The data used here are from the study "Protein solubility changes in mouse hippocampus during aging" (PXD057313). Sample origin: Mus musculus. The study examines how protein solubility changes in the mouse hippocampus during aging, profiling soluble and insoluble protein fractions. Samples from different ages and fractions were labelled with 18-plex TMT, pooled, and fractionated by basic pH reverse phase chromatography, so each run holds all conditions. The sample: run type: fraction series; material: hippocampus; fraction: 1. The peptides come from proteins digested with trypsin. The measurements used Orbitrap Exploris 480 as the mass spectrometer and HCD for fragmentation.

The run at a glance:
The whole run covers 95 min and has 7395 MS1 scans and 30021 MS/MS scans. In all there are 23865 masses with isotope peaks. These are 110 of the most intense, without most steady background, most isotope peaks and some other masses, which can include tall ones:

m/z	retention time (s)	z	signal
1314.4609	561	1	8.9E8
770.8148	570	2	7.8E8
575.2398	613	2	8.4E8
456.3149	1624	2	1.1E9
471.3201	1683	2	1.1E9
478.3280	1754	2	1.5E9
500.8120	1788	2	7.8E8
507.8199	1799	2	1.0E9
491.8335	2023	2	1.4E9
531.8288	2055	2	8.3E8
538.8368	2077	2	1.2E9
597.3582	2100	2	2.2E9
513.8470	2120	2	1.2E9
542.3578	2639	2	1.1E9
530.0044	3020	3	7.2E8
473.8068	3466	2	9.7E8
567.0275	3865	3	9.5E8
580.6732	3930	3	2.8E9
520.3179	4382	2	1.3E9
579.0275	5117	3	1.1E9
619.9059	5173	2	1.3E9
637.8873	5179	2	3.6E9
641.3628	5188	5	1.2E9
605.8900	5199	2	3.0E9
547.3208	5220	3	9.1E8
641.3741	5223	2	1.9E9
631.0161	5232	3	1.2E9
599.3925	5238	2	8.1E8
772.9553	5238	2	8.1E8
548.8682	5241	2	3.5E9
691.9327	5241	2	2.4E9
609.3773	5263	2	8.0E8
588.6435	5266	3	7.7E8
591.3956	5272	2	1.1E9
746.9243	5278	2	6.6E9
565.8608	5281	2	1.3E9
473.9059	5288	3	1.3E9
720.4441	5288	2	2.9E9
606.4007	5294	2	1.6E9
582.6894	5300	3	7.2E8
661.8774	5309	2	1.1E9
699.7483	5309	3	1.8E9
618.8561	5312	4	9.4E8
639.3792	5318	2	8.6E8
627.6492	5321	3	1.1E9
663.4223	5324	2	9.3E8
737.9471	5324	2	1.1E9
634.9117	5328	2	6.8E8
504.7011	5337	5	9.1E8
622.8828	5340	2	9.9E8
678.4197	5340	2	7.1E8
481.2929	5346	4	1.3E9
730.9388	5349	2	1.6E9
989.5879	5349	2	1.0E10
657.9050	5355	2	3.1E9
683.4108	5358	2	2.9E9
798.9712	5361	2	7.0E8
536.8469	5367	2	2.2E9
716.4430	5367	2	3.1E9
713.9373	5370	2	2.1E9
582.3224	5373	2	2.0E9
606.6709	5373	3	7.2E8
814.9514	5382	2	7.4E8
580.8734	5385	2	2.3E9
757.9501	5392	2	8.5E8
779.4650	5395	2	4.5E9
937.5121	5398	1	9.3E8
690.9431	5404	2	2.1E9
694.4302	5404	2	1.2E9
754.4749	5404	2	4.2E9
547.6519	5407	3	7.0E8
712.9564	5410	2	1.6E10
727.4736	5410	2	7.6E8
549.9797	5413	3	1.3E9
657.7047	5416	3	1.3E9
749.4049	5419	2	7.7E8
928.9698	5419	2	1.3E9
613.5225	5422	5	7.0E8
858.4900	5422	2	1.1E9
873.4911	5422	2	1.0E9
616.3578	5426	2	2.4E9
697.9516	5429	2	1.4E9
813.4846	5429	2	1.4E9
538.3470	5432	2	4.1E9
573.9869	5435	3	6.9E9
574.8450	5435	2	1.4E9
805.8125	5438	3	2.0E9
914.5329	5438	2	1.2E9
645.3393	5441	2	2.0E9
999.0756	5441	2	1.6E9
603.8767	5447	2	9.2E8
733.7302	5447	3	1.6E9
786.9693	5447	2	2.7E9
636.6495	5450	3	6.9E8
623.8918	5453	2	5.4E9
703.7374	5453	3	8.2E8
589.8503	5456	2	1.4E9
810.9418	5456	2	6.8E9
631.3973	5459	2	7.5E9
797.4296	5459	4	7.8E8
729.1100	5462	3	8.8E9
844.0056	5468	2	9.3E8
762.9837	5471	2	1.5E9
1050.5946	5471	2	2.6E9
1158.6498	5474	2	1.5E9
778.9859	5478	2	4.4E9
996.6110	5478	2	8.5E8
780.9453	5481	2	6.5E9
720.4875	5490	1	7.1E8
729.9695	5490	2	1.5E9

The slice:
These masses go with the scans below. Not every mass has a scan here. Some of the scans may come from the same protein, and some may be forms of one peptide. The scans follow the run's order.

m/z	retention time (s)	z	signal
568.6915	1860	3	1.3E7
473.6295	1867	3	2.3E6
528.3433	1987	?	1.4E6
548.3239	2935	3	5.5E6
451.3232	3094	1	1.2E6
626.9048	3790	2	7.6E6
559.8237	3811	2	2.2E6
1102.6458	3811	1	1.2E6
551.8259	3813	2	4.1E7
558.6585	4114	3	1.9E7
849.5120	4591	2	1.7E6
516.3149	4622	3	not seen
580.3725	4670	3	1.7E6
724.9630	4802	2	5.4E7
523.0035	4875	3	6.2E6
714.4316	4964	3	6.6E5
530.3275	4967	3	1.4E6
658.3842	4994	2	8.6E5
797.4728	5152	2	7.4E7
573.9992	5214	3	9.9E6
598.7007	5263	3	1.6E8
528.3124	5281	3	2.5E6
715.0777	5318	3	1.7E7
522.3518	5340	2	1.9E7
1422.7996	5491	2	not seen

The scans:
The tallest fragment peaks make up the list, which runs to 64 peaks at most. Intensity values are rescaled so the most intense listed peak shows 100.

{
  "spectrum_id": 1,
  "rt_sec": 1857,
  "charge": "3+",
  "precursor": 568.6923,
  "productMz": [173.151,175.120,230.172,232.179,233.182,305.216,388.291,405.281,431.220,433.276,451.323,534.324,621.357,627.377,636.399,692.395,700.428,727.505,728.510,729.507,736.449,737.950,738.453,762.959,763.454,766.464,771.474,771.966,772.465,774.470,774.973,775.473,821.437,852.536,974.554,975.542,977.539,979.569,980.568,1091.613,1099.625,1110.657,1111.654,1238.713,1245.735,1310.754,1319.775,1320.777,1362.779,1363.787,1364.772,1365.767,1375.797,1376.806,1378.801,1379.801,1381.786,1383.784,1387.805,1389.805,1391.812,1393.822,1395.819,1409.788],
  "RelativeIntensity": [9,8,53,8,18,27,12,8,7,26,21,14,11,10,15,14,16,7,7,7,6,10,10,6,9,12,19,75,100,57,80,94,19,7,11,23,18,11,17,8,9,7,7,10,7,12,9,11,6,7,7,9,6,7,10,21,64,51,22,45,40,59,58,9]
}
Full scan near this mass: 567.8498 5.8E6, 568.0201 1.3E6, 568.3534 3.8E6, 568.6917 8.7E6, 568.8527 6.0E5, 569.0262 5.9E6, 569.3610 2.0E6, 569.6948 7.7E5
Best hit: [TMTpro]-QTSAEK[TMTpro]K[TMTpro]
Confidence: fairly high
Peak identities: 305.216 = cleaved tag; 433.276 = b(1); 451.323 = y(1); 821.437 = b(5); 636.399 = y(6)++; 534.324 = b(2); 692.395 = b(4); 621.357 = b(3); 627.377 = b(6)++; 405.281 = a(1); 852.536 = prec++

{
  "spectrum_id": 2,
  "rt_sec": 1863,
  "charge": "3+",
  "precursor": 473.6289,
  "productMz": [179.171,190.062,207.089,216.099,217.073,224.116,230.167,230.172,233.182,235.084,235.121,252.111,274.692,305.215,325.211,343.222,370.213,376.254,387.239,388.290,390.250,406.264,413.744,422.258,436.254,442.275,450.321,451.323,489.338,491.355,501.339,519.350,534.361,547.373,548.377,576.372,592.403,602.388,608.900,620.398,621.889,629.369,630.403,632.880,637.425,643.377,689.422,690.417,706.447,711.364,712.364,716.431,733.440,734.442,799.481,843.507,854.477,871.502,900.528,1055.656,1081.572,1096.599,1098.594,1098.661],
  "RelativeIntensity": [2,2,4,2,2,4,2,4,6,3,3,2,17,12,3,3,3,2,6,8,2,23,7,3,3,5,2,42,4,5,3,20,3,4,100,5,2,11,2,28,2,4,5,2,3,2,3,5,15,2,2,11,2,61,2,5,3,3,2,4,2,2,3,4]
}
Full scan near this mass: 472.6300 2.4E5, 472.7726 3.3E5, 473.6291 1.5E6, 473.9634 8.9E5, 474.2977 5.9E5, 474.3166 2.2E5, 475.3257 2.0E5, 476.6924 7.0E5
Best hit: [TMTpro]-TITNHPK[TMTpro]
Confidence: high
Peak identities: 548.377 = y(2); 734.442 = b(4); 451.323 = y(1); 620.398 = b(3); 406.264 = b(1); 519.350 = b(2); 274.692 = y(2)++; 706.447 = a(4); 305.215 = cleaved tag; 716.431 = b(4)-H2O; 602.388 = b(3)-H2O; 843.507 = a(5); 491.355 = a(2); 224.116 = internal NH-CO; 854.477 = b(5)-NH3; 235.121 = internal HP; 871.502 = b(5); 436.254 = b(5)++; 343.222 = y(3)++; 501.339 = b(2)-H2O; 252.111 = internal NH; 799.481 = y(4); 592.403 = a(3); 216.099 = internal TN; 900.528 = y(5)

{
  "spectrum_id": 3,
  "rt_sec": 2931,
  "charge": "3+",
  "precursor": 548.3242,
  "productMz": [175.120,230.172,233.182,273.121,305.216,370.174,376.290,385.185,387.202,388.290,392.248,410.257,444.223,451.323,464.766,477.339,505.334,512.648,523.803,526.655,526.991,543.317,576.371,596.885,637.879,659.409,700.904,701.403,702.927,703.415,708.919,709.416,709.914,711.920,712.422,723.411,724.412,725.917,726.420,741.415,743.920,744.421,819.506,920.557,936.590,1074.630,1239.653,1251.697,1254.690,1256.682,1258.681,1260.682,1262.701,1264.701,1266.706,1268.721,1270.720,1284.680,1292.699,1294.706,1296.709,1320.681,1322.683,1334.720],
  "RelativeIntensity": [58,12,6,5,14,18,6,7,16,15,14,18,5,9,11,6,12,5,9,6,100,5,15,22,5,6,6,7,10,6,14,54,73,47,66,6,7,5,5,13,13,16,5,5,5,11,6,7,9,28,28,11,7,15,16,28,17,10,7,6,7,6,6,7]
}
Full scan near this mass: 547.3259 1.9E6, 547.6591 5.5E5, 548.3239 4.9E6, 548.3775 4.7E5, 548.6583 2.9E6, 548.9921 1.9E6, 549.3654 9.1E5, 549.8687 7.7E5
Best hit: [TMTpro]-SLAM[Oxidation]TK[TMTpro]PDR
Confidence: high
Peak identities: 526.991 = prec-CH4SO+++; 175.120 = y(1); 410.257 = y(4)++; 370.174 = y(3)-NH3; 387.202 = y(3); 576.371 = b(3); 392.248 = b(1); 305.216 = cleaved tag; 505.334 = b(2); 1074.630 = y(7)-CH4SO; 477.339 = a(2); 723.411 = b(4); 659.409 = b(4)-CH4SO; 726.420 = b(8)-H2O++ M+1; 819.506 = y(4); 273.121 = y(2)-NH3; 725.917 = b(8)-H2O++; 920.557 = y(5)

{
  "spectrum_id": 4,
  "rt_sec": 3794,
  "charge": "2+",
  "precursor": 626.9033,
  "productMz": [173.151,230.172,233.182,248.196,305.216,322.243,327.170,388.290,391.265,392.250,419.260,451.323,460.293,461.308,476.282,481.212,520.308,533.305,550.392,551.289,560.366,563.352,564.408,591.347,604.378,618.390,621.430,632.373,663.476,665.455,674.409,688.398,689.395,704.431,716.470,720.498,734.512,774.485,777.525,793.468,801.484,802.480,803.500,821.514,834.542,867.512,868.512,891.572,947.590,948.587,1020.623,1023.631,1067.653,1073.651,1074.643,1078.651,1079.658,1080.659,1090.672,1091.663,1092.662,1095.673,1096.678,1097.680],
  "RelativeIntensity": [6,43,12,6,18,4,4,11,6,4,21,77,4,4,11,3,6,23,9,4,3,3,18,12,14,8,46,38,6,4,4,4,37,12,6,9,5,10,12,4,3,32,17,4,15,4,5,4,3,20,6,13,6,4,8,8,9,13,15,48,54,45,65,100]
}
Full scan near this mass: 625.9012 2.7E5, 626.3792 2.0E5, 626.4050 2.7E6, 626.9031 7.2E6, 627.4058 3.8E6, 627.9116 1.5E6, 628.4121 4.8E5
Best hit: [TMTpro]-NGGVGIK[TMTpro]
Confidence: high
Peak identities: 451.323 = y(1); 621.430 = y(3); 632.373 = b(4); 689.395 = b(5); 802.480 = b(6); 533.305 = b(3); 419.260 = b(1); 305.216 = cleaved tag; 564.408 = y(2); 834.542 = y(6); 604.378 = a(4); 777.525 = y(5); 476.282 = b(2); 774.485 = a(6); 720.498 = y(4); 618.390 = prec-NH3++; 391.265 = a(1)

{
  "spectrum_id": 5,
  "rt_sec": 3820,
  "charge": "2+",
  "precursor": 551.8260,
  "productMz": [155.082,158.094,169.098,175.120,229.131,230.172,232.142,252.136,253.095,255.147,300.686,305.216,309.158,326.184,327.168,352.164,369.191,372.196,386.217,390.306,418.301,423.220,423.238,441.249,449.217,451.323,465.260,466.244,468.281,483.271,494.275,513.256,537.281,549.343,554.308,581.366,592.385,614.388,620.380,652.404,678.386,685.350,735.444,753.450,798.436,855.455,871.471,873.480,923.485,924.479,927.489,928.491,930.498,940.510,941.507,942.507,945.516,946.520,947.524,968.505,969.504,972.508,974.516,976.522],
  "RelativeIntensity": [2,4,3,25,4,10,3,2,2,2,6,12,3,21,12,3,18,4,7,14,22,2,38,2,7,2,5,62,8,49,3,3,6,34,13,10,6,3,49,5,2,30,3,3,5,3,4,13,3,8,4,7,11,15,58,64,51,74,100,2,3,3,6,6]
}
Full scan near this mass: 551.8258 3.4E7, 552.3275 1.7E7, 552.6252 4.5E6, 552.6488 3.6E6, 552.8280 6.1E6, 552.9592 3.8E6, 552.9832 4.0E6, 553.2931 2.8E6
Best hit: [TMTpro]-IMAPPGGR
Confidence: high
Peak identities: 466.244 = y(5)-NH3; 620.380 = b(3); 483.271 = y(5); 549.343 = b(2); 685.350 = y(7); 175.120 = y(1); 418.301 = b(1); 369.191 = y(4)-NH3; 390.306 = a(1); 554.308 = y(6); 305.216 = cleaved tag; 386.217 = y(4); 537.281 = y(6)-NH3; 592.385 = a(3); 158.094 = y(1)-NH3; 232.142 = y(2); 309.158 = internal PPGG; 252.136 = internal PPG

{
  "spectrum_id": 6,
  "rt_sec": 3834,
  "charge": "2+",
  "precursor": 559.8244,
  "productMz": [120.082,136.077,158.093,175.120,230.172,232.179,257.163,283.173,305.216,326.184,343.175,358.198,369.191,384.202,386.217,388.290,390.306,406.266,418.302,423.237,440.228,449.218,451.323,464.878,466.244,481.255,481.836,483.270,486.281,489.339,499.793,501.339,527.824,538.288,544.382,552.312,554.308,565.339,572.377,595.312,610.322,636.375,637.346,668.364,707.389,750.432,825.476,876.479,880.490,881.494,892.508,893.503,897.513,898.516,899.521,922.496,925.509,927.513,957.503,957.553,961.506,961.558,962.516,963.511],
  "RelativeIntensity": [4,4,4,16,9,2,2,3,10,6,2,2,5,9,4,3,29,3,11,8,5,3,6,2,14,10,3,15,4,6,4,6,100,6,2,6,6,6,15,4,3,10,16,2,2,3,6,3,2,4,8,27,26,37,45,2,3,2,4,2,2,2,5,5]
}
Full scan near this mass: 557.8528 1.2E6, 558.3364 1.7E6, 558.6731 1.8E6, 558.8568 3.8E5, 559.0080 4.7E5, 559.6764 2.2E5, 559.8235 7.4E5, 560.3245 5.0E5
Relative to scan 5, the neutral mass is about 16.00 Da heavier. The peaks in common include that scan's b(1), y(1), y(4), y(5) and y(6). Moved by the same mass: that scan's b(2) to 565.339, b(3) to 636.375.
Best hit: [TMTpro]-IM[Oxidation]APPGGR
Confidence: high
Peak identities: 527.824 = prec-CH4SO++; 390.306 = a(1); 637.346 = y(7)-CH4SO; 175.120 = y(1); 483.270 = y(5); 572.377 = b(3)-CH4SO; 466.244 = y(5)-NH3; 418.302 = b(1); 636.375 = b(3); 305.216 = cleaved tag; 565.339 = b(2); 501.339 = b(2)-CH4SO; 554.308 = y(6); 369.191 = y(4)-NH3; 386.217 = y(4); 158.093 = y(1)-NH3

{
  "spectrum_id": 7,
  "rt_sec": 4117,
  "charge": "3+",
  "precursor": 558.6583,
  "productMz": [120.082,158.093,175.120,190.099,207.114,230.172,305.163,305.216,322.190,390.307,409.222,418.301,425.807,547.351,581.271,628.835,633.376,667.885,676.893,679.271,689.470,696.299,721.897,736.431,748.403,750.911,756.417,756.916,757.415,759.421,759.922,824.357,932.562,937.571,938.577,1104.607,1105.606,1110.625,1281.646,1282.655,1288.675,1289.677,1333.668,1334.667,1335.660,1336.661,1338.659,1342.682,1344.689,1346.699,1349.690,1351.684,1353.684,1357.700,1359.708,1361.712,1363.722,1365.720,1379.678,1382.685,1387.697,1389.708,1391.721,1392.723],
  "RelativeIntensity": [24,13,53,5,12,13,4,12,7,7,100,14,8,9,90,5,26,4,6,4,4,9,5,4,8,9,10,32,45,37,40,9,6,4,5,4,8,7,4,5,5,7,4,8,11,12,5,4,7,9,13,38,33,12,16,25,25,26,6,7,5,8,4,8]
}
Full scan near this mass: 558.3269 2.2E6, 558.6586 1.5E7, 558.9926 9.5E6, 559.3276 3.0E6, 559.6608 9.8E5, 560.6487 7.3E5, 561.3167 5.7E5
Best hit: [TMTpro]-LK[TMTpro]QDGDSFR
Confidence: high
Peak identities: 409.222 = y(3); 581.271 = y(5); 175.120 = y(1); 633.376 = b(6)++; 120.082 = imm. F; 418.301 = b(1); 158.093 = y(1)-NH3; 305.216 = cleaved tag; 696.299 = y(6); 824.357 = y(7); 547.351 = b(4)++; 425.807 = b(2)++; 322.190 = y(2); 390.307 = a(1); 676.893 = b(7)++; 628.835 = y(8)++; 305.163 = y(2)-NH3; 679.271 = y(6)-NH3; 667.885 = b(7)-H2O++

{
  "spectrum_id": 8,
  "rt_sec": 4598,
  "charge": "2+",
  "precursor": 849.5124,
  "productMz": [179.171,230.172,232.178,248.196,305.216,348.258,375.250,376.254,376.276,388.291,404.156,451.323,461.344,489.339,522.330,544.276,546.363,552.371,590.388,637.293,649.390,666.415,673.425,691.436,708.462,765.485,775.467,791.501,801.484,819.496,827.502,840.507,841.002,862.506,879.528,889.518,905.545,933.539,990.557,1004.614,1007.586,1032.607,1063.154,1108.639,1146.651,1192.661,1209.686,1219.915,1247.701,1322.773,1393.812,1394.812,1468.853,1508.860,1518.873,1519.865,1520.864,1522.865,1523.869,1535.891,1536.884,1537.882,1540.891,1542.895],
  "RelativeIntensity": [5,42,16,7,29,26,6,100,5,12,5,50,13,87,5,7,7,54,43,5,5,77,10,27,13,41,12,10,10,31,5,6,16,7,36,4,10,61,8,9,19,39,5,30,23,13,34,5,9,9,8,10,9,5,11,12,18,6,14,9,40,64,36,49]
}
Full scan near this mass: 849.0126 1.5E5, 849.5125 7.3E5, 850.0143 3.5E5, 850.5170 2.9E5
Best hit: [TMTpro]-AITTQNVNTK[TMTpro]
Confidence: high
Peak identities: 376.254 = b(1); 489.339 = b(2); 666.415 = y(3); 933.539 = b(6); 552.371 = y(2); 451.323 = y(1); 590.388 = b(3); 765.485 = y(4); 1032.607 = b(7); 879.528 = y(5); 1209.686 = y(8); 819.496 = b(5); 1108.639 = y(7); 305.216 = cleaved tag; 691.436 = b(4); 348.258 = a(1); 1146.651 = b(8); 1007.586 = y(6); 841.002 = prec-NH3++; 461.344 = a(2); 1192.661 = y(8)-NH3; 801.484 = b(5)-H2O; 905.545 = a(6); 673.425 = b(4)-H2O; 791.501 = a(5); 1247.701 = b(9); 1322.773 = y(9); 1004.614 = a(7); 990.557 = y(6)-NH3; 862.506 = y(5)-NH3; 840.507 = prec-H2O++; 649.390 = y(3)-NH3

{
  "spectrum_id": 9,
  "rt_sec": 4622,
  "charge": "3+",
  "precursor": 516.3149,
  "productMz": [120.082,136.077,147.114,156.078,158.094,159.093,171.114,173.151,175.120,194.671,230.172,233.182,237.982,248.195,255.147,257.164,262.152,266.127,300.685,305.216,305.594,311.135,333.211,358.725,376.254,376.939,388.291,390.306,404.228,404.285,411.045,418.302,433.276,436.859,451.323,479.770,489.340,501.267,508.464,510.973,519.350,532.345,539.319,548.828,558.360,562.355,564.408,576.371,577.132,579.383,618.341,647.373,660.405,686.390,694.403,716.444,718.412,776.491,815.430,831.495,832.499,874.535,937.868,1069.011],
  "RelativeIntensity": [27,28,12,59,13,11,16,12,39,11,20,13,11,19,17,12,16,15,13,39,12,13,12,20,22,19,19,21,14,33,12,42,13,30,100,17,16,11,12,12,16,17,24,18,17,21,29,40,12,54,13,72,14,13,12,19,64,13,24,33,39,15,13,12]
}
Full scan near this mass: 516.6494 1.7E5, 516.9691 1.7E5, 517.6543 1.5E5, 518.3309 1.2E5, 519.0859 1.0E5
Best hit: [TMTpro]-LNDALHQK[TMTpro]
Confidence: high
Peak identities: 451.323 = y(1); 647.373 = b(3); 718.412 = b(4); 579.383 = y(2); 418.302 = b(1); 305.216 = cleaved tag; 831.495 = b(5); 390.306 = a(1); 562.355 = y(2)-NH3; 358.725 = y(3)++; 716.444 = y(3); 532.345 = b(2)

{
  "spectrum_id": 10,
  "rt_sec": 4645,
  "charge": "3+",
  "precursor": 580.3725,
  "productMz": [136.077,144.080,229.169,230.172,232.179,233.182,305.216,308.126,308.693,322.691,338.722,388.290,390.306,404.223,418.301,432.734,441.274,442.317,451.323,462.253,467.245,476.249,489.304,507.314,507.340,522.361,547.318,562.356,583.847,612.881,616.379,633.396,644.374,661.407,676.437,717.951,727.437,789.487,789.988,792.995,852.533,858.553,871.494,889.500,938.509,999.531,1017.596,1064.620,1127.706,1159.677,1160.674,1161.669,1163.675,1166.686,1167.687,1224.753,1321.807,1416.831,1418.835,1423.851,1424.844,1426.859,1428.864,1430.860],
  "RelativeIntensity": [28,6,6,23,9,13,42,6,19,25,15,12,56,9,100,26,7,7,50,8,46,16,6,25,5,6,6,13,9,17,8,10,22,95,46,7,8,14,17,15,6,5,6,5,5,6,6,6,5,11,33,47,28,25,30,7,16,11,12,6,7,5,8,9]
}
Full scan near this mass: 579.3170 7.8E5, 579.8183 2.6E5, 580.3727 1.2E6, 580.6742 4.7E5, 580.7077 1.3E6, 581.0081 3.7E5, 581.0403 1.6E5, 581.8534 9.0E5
Best hit: [TMTpro]-LPPDEK[TMTpro]K[TMTpro]
Confidence: high
Peak identities: 418.301 = b(1); 661.407 = y(6)++; 390.306 = a(1); 451.323 = y(1); 305.216 = cleaved tag; 612.881 = y(5)++; 1321.807 = y(6); 727.437 = b(4); 1224.753 = y(5); 441.274 = y(6)+++; 442.317 = y(2)++; 871.494 = internal PPDEK[TMTpro]; 1127.706 = y(4)

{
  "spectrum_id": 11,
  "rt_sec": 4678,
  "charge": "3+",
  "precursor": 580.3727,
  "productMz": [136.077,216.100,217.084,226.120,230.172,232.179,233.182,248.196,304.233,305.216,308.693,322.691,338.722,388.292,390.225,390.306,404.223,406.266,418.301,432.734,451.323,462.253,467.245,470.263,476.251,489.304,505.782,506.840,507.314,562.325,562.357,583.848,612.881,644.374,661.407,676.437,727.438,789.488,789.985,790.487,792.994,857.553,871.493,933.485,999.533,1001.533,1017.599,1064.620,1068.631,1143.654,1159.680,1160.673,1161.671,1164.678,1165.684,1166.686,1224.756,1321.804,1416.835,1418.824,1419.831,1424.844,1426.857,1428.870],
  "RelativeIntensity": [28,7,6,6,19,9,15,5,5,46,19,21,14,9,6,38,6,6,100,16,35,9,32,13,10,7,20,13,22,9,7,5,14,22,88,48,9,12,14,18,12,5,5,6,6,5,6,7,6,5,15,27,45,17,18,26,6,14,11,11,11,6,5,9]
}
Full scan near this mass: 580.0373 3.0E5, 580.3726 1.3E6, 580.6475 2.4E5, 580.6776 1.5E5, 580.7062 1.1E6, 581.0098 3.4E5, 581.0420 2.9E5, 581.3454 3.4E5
The same precursor as scan 10. Shared peaks include that scan's b(1), b(4), y(1), y(5), y(5)++, y(6) and y(6)++.
Best hit: [TMTpro]-LPPDEK[TMTpro]K[TMTpro]
Confidence: fairly high
Peak identities: 418.301 = b(1); 661.407 = y(6)++; 305.216 = cleaved tag; 390.306 = a(1); 451.323 = y(1); 1321.804 = y(6); 612.881 = y(5)++; 506.840 = y(3)++; 727.438 = b(4); 1224.756 = y(5); 871.493 = internal PPDEK[TMTpro]

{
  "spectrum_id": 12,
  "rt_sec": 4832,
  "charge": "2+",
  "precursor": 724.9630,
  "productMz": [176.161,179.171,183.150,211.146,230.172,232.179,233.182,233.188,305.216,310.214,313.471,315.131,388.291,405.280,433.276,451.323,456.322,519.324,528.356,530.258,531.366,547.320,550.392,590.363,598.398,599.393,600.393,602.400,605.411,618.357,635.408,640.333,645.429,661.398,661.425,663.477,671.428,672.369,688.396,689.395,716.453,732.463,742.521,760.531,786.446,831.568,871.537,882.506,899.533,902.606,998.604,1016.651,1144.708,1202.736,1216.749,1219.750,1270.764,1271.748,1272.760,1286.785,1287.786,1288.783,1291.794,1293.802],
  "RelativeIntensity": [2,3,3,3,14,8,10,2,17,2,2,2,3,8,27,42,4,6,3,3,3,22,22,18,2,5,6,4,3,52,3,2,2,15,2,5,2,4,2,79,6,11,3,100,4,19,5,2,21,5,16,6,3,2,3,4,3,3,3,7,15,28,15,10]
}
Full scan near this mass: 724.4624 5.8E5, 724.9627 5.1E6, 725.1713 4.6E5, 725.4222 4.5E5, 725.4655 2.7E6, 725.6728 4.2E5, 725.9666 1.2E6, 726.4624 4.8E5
Best hit: [TMTpro]-QNAAPLVK[TMTpro]
Confidence: high
Peak identities: 760.531 = y(4); 689.395 = b(4); 618.357 = b(3); 451.323 = y(1); 433.276 = b(1); 550.392 = y(2); 547.320 = b(2); 899.533 = b(6); 831.568 = y(5); 590.363 = a(3); 305.216 = cleaved tag; 998.604 = b(7); 661.398 = a(4); 405.280 = a(1); 1016.651 = y(7); 519.324 = a(2); 716.453 = prec-NH3++; 663.477 = y(3); 871.537 = a(6); 902.606 = y(6); 786.446 = b(5); 672.369 = b(4)-NH3; 211.146 = internal PL; 742.521 = y(4)-H2O; 183.150 = internal PL-CO; 882.506 = b(6)-NH3; 310.214 = internal PLV

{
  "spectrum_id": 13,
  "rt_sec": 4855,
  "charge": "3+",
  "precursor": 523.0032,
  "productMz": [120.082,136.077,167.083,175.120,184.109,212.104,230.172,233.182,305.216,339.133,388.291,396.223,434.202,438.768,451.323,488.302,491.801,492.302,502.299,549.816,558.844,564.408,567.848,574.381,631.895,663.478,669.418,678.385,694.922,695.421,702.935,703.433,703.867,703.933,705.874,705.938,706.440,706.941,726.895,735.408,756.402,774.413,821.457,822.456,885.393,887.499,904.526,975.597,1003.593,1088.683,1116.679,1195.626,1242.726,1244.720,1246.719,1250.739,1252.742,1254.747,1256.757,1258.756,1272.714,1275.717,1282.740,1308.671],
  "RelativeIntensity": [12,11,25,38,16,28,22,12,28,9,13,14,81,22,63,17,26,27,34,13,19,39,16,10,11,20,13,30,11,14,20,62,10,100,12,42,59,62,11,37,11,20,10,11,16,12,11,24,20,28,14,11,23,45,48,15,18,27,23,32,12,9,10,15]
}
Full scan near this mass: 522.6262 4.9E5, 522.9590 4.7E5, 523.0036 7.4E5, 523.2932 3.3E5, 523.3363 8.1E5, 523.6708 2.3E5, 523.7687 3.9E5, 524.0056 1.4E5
Best hit: [TMTpro]-DRAGSIVLK[TMTpro]
Confidence: high
Peak identities: 451.323 = y(1); 564.408 = y(2); 502.299 = b(7)++; 305.216 = cleaved tag; 1088.683 = a(8); 975.597 = a(7); 1003.593 = b(7); 663.478 = y(3); 774.413 = b(5)-NH3; 558.844 = b(8)++; 1116.679 = b(8); 396.223 = b(5)++; 887.499 = b(6)-NH3; 904.526 = b(6); 574.381 = y(8)++

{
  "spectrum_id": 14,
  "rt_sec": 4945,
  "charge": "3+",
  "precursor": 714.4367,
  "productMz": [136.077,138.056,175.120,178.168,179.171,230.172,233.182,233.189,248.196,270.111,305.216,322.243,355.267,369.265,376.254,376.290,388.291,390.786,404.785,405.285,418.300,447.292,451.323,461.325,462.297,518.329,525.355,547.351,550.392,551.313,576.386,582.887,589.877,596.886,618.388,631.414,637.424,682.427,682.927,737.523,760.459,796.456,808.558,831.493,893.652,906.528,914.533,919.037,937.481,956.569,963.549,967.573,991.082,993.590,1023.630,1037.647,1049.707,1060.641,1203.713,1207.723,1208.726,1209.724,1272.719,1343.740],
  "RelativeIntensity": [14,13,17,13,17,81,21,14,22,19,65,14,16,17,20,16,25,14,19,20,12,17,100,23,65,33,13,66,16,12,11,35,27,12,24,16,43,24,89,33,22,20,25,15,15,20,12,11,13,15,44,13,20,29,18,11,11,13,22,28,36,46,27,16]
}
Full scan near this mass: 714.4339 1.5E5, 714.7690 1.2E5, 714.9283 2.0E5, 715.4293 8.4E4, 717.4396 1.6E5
Best hit: [TMTpro]-K[TMTpro]AIQEGPGDSVK[TMTpro]
Confidence: high
Peak identities: 451.323 = y(1); 305.216 = cleaved tag; 963.549 = y(7); 637.424 = y(3); 737.523 = b(1); 589.877 = b(5)++; 808.558 = b(2); 618.388 = b(6)++; 461.325 = b(3)++; 796.456 = b(10)++; 906.528 = y(6); 405.285 = b(2)++ M+1; 404.785 = b(2)++; 270.111 = internal PGD; 369.265 = b(1)++; 550.392 = y(2); 893.652 = a(3); 525.355 = b(4)++; 1049.707 = b(4)
Another precursor seems to contribute: [TMTpro]-AAALEAM[Oxidation]K[TMTpro]/2 at m/z 714.93, with 447.292 = b(2); 518.329 = b(3); 631.414 = b(4); 760.459 = b(5); 831.493 = b(6)

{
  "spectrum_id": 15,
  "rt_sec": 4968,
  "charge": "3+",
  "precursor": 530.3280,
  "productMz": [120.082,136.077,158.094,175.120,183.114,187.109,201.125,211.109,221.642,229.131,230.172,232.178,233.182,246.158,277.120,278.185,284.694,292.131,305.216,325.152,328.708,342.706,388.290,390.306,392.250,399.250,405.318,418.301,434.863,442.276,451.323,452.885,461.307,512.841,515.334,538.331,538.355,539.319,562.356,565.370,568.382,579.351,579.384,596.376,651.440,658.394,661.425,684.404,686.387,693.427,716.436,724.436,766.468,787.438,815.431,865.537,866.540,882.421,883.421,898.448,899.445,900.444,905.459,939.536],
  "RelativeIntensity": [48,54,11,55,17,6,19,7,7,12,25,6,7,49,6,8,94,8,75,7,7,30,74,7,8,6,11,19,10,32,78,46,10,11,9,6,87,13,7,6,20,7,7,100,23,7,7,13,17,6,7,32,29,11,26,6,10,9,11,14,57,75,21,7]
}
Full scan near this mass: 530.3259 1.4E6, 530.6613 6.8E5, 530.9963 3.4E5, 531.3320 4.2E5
Best hit: [TMTpro]-HLELVNQK[TMTpro]
Confidence: medium
Peak identities: 451.323 = y(1); 305.216 = cleaved tag; 442.276 = b(1); 342.706 = b(3)++; 684.404 = b(3); 278.185 = b(2)++; 579.384 = y(2); 221.642 = b(1)++; 562.356 = y(2)-NH3; 399.250 = b(4)++; 693.427 = y(3)

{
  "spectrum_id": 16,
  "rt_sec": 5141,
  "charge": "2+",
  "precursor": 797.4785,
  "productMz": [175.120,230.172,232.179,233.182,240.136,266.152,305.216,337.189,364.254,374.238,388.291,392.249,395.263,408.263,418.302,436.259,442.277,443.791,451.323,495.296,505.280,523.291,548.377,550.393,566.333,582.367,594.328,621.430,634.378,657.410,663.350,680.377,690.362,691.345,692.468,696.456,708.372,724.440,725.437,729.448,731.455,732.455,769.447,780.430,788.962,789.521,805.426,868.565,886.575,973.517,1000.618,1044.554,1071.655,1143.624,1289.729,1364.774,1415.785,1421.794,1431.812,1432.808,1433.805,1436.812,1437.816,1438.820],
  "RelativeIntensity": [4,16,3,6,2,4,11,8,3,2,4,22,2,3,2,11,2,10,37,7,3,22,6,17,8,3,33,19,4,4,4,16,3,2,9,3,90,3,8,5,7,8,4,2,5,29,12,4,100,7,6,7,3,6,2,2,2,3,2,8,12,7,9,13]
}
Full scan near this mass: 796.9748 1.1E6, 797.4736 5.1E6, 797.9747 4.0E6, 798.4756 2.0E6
Best hit: [TMTpro]-SMANPPAAVK[TMTpro]
Confidence: fairly high
Peak identities: 886.575 = y(6); 708.372 = b(4); 451.323 = y(1); 594.328 = b(3); 789.521 = y(5); 523.291 = b(2); 392.249 = b(1); 621.430 = y(3); 550.393 = y(2); 680.377 = a(4); 805.426 = b(5); 436.259 = internal PPAAV; 305.216 = cleaved tag; 443.791 = y(6)++; 692.468 = y(4); 337.189 = internal PPAA; 566.333 = a(3); 495.296 = a(2); 973.517 = b(7); 1044.554 = b(8); 1000.618 = y(7); 1143.624 = b(9); 788.962 = prec-NH3++; 266.152 = internal PPA; 364.254 = a(1); 505.280 = b(2)-H2O; 1071.655 = y(8); 690.362 = b(4)-H2O; 691.345 = b(4)-NH3; 395.263 = y(5)++; 240.136 = internal PAA

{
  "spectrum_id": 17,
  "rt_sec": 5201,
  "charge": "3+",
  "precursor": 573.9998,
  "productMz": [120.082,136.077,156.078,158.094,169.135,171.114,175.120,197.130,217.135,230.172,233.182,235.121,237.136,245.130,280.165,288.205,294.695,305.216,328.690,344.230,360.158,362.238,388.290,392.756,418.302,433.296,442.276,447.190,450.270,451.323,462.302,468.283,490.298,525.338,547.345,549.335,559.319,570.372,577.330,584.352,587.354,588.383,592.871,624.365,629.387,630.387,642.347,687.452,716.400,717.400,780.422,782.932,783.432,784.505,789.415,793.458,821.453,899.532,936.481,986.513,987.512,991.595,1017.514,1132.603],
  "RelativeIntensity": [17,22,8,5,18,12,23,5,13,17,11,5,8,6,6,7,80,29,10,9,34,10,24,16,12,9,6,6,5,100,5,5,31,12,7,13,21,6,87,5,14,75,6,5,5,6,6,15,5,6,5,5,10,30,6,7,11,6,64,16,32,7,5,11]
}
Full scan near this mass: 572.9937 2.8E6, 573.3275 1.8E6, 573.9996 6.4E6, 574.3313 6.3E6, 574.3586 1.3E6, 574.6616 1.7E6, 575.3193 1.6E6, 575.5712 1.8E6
Best hit: [TMTpro]-GQSPFDPVHK[TMTpro]
Confidence: high
Peak identities: 451.323 = y(1); 577.330 = b(3); 294.695 = y(2)++; 588.383 = y(2); 936.481 = b(6); 360.158 = internal PFD; 490.298 = b(2); 784.505 = y(4); 305.216 = cleaved tag; 559.319 = b(3)-H2O; 169.135 = internal PV-CO; 120.082 = imm. F; 392.756 = y(4)++; 687.452 = y(3); 549.335 = a(3); 217.135 = internal PF-CO; 1132.603 = b(8); 821.453 = b(5); 362.238 = b(1); 344.230 = y(3)++; 237.136 = internal VH; 793.458 = a(5); 447.190 = internal SPFD; 899.532 = y(5); 245.130 = internal PF; 570.372 = y(2)-H2O; 450.270 = y(5)++; 197.130 = internal PV; 462.302 = a(2)

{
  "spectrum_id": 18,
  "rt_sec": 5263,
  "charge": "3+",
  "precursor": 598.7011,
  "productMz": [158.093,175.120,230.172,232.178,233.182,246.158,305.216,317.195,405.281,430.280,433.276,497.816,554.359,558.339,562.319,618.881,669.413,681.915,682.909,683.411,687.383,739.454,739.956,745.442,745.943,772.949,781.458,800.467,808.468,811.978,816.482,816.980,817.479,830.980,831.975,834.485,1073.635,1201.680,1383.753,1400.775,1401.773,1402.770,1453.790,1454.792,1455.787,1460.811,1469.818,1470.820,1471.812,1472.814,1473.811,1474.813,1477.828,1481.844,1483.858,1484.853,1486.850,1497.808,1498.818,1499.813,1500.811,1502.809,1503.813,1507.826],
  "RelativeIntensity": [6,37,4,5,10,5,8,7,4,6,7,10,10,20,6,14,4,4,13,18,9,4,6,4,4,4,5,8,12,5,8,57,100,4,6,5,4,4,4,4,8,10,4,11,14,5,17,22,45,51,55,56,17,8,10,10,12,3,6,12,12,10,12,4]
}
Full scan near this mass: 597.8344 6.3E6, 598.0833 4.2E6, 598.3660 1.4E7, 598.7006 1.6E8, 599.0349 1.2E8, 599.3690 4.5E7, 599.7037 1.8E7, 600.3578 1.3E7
Best hit: [TMTpro]-QEK[TMTpro]LEQLAAR
Confidence: high
Peak identities: 175.120 = y(1); 558.339 = y(5); 683.411 = b(6)++ M+1; 618.881 = b(5)++; 682.909 = b(6)++; 497.816 = b(3)++; 554.359 = b(4)++; 687.383 = y(6); 305.216 = cleaved tag; 800.467 = y(7); 433.276 = b(1); 317.195 = y(3); 562.319 = b(2); 430.280 = y(4); 158.093 = y(1)-NH3; 739.956 = b(7)++ M+1; 246.158 = y(2); 405.281 = a(1); 739.454 = b(7)++

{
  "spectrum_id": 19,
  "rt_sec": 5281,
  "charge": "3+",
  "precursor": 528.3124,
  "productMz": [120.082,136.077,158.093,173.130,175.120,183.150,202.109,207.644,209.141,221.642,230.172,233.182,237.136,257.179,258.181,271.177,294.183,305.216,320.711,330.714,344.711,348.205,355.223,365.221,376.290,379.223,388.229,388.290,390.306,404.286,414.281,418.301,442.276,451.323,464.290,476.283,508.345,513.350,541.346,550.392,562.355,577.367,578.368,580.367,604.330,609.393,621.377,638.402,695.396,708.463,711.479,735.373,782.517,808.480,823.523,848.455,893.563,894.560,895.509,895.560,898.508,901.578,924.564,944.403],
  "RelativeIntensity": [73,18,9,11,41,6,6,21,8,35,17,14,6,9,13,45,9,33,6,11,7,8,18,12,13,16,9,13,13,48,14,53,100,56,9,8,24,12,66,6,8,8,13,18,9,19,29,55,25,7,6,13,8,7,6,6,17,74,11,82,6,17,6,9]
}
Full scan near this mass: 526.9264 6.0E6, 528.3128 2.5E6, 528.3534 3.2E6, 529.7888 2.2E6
Best hit: [TMTpro]-HVFSLDEK[TMTpro]
Confidence: high
Peak identities: 442.276 = b(1); 120.082 = imm. F; 541.346 = b(2); 451.323 = y(1); 271.177 = b(2)++; 221.642 = b(1)++; 305.216 = cleaved tag; 695.396 = y(3); 580.367 = y(2); 379.223 = b(4)-H2O++; 414.281 = a(1); 513.350 = a(2); 895.509 = y(5); 388.229 = b(4)++; 348.205 = y(3)++; 562.355 = y(2)-H2O; 344.711 = b(3)++; 808.480 = y(4)

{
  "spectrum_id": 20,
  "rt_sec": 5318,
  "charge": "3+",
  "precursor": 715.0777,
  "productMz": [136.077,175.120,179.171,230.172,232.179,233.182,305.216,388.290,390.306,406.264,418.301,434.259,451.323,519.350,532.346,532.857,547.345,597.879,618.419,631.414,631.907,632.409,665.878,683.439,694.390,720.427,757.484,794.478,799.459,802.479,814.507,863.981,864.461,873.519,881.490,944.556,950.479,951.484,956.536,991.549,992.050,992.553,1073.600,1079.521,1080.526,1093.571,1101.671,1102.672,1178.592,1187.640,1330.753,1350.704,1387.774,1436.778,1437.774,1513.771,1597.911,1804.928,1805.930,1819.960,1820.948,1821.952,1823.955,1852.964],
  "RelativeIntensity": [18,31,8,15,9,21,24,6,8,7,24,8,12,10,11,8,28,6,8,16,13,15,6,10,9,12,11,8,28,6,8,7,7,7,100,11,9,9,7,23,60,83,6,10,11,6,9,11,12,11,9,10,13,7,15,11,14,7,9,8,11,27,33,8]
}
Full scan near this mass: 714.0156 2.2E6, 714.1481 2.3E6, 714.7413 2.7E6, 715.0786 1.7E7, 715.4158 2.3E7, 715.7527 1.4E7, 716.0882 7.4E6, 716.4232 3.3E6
Best hit: [TMTpro]-EK[TMTpro]VVEATNSMTAVR
Confidence: fairly high
Peak identities: 175.120 = y(1); 305.216 = cleaved tag; 1178.592 = y(11); 1080.526 = y(10) M+1; 1079.521 = y(10); 951.484 = y(9) M+1; 950.479 = y(9); 532.857 = b(4)++; 434.259 = b(1); 406.264 = a(1)

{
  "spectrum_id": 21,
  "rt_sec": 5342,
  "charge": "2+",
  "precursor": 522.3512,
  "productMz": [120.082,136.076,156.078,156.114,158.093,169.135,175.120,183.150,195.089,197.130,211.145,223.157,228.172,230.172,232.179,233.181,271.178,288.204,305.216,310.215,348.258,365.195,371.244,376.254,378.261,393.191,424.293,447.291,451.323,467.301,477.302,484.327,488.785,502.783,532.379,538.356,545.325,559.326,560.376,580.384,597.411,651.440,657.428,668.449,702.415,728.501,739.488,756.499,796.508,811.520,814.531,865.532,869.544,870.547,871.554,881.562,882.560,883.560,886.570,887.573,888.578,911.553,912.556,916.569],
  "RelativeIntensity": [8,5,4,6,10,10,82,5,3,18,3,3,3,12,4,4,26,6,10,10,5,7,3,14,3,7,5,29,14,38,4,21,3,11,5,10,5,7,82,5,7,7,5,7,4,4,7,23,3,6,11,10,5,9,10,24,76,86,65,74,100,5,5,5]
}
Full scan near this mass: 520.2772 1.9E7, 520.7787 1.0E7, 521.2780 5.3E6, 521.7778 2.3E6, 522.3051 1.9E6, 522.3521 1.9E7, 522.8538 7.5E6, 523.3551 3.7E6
Best hit: [TMTpro]-AALPVIR
Confidence: high
Peak identities: 175.120 = y(1); 560.376 = b(3); 467.301 = y(4)-NH3; 447.291 = b(2); 271.178 = y(2)-NH3; 756.499 = b(5); 484.327 = y(4); 376.254 = b(1); 305.216 = cleaved tag; 158.093 = y(1)-NH3; 310.215 = internal LPV; 597.411 = y(5); 668.449 = y(6); 288.204 = y(2); 348.258 = a(1); 532.379 = a(3); 580.384 = y(5)-NH3; 657.428 = b(4); 728.501 = a(5)

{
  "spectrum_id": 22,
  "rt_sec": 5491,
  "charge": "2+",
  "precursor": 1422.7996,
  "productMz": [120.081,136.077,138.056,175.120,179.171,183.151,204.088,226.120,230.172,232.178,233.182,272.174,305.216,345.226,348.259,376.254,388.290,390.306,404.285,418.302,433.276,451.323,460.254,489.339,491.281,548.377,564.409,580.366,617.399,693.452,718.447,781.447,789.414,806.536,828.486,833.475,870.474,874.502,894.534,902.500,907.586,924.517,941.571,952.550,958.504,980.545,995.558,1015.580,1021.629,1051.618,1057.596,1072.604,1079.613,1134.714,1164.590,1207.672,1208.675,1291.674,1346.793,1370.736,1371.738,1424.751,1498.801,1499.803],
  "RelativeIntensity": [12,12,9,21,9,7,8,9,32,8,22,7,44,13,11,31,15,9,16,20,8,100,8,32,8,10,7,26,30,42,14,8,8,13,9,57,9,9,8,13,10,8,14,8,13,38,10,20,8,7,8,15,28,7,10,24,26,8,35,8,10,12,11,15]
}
Best hit: [TMTpro]-AIQTDFVQYQPDLNTILEK[TMTpro]
Confidence: high
Peak identities: 451.323 = y(1); 833.475 = b(5); 305.216 = cleaved tag; 693.452 = y(3); 980.545 = b(6); 1346.793 = y(9); 489.339 = b(2); 376.254 = b(1); 617.399 = b(3); 1079.613 = b(7); 580.366 = y(2); 1208.675 = b(8) M+1; 1207.672 = b(8); 1499.803 = b(10) M+1; 718.447 = b(4); 806.536 = y(4); 120.081 = imm. F; 136.077 = imm. Y; 1498.801 = b(10); 348.259 = a(1); 1371.738 = b(9) M+1; 907.586 = y(5); 226.120 = internal QP; 952.550 = a(6); 1370.736 = b(9); 924.517 = y(13)-NH3++; 1021.629 = y(6); 1051.618 = a(7); 1134.714 = y(7)

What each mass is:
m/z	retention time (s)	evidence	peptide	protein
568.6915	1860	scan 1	[TMTpro]-QTSAEK[TMTpro]K[TMTpro]	Dync1h1
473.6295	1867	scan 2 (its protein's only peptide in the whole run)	[TMTpro]-TITNHPK[TMTpro]	Akap9 (rests on one peptide)
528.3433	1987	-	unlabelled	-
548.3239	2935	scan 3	[TMTpro]-SLAM[Oxidation]TK[TMTpro]PDR	Dync1h1
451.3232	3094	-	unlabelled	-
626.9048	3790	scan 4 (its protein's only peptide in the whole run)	[TMTpro]-NGGVGIK[TMTpro]	Hsph1 (rests on one peptide)
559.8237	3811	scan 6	[TMTpro]-IM[Oxidation]APPGGR	Dpysl4
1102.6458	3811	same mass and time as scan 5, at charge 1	[TMTpro]-IMAPPGGR	Dpysl4
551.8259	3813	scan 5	[TMTpro]-IMAPPGGR	Dpysl4
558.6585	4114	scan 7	[TMTpro]-LK[TMTpro]QDGDSFR	Dync1h1
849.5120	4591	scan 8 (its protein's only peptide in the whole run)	[TMTpro]-AITTQNVNTK[TMTpro]	Smad3 (rests on one peptide)
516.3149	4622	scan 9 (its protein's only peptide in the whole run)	[TMTpro]-LNDALHQK[TMTpro]	Pibf1 (rests on one peptide)
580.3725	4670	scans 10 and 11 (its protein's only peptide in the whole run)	[TMTpro]-LPPDEK[TMTpro]K[TMTpro]	Vti1a (rests on one peptide)
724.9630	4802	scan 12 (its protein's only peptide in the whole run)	[TMTpro]-QNAAPLVK[TMTpro]	Ak5 (rests on one peptide)
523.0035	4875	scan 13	[TMTpro]-DRAGSIVLK[TMTpro]	Arpc5
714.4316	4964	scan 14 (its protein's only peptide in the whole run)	[TMTpro]-K[TMTpro]AIQEGPGDSVK[TMTpro]	Klc4 (rests on one peptide)
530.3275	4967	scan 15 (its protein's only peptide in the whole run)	[TMTpro]-HLELVNQK[TMTpro] (uncertain)	Ccdc3, if the peptide is right (rests on one peptide)
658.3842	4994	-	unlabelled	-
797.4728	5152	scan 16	[TMTpro]-SMANPPAAVK[TMTpro]	Dync1h1
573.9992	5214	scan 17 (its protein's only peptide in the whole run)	[TMTpro]-GQSPFDPVHK[TMTpro]	Sema4a (rests on one peptide)
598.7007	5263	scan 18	[TMTpro]-QEK[TMTpro]LEQLAAR	Sptbn2
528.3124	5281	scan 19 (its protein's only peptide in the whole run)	[TMTpro]-HVFSLDEK[TMTpro]	Pcdhgb6 (rests on one peptide)
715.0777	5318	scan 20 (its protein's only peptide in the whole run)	[TMTpro]-EK[TMTpro]VVEATNSMTAVR	Atrx (rests on one peptide)
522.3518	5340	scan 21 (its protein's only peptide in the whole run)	[TMTpro]-AALPVIR	Synrg (rests on one peptide)
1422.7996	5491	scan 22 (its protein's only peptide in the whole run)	[TMTpro]-AIQTDFVQYQPDLNTILEK[TMTpro]	Snph (rests on one peptide)

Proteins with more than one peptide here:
- Scans 1, 3, 7 and 16: 4 peptides of Cytoplasmic dynein 1 heavy chain 1 (Dync1h1, Q9JHU4). These scans cover residues 680-688, 2036-2044, 3307-3316 and 4593-4599 of its 4644 residues.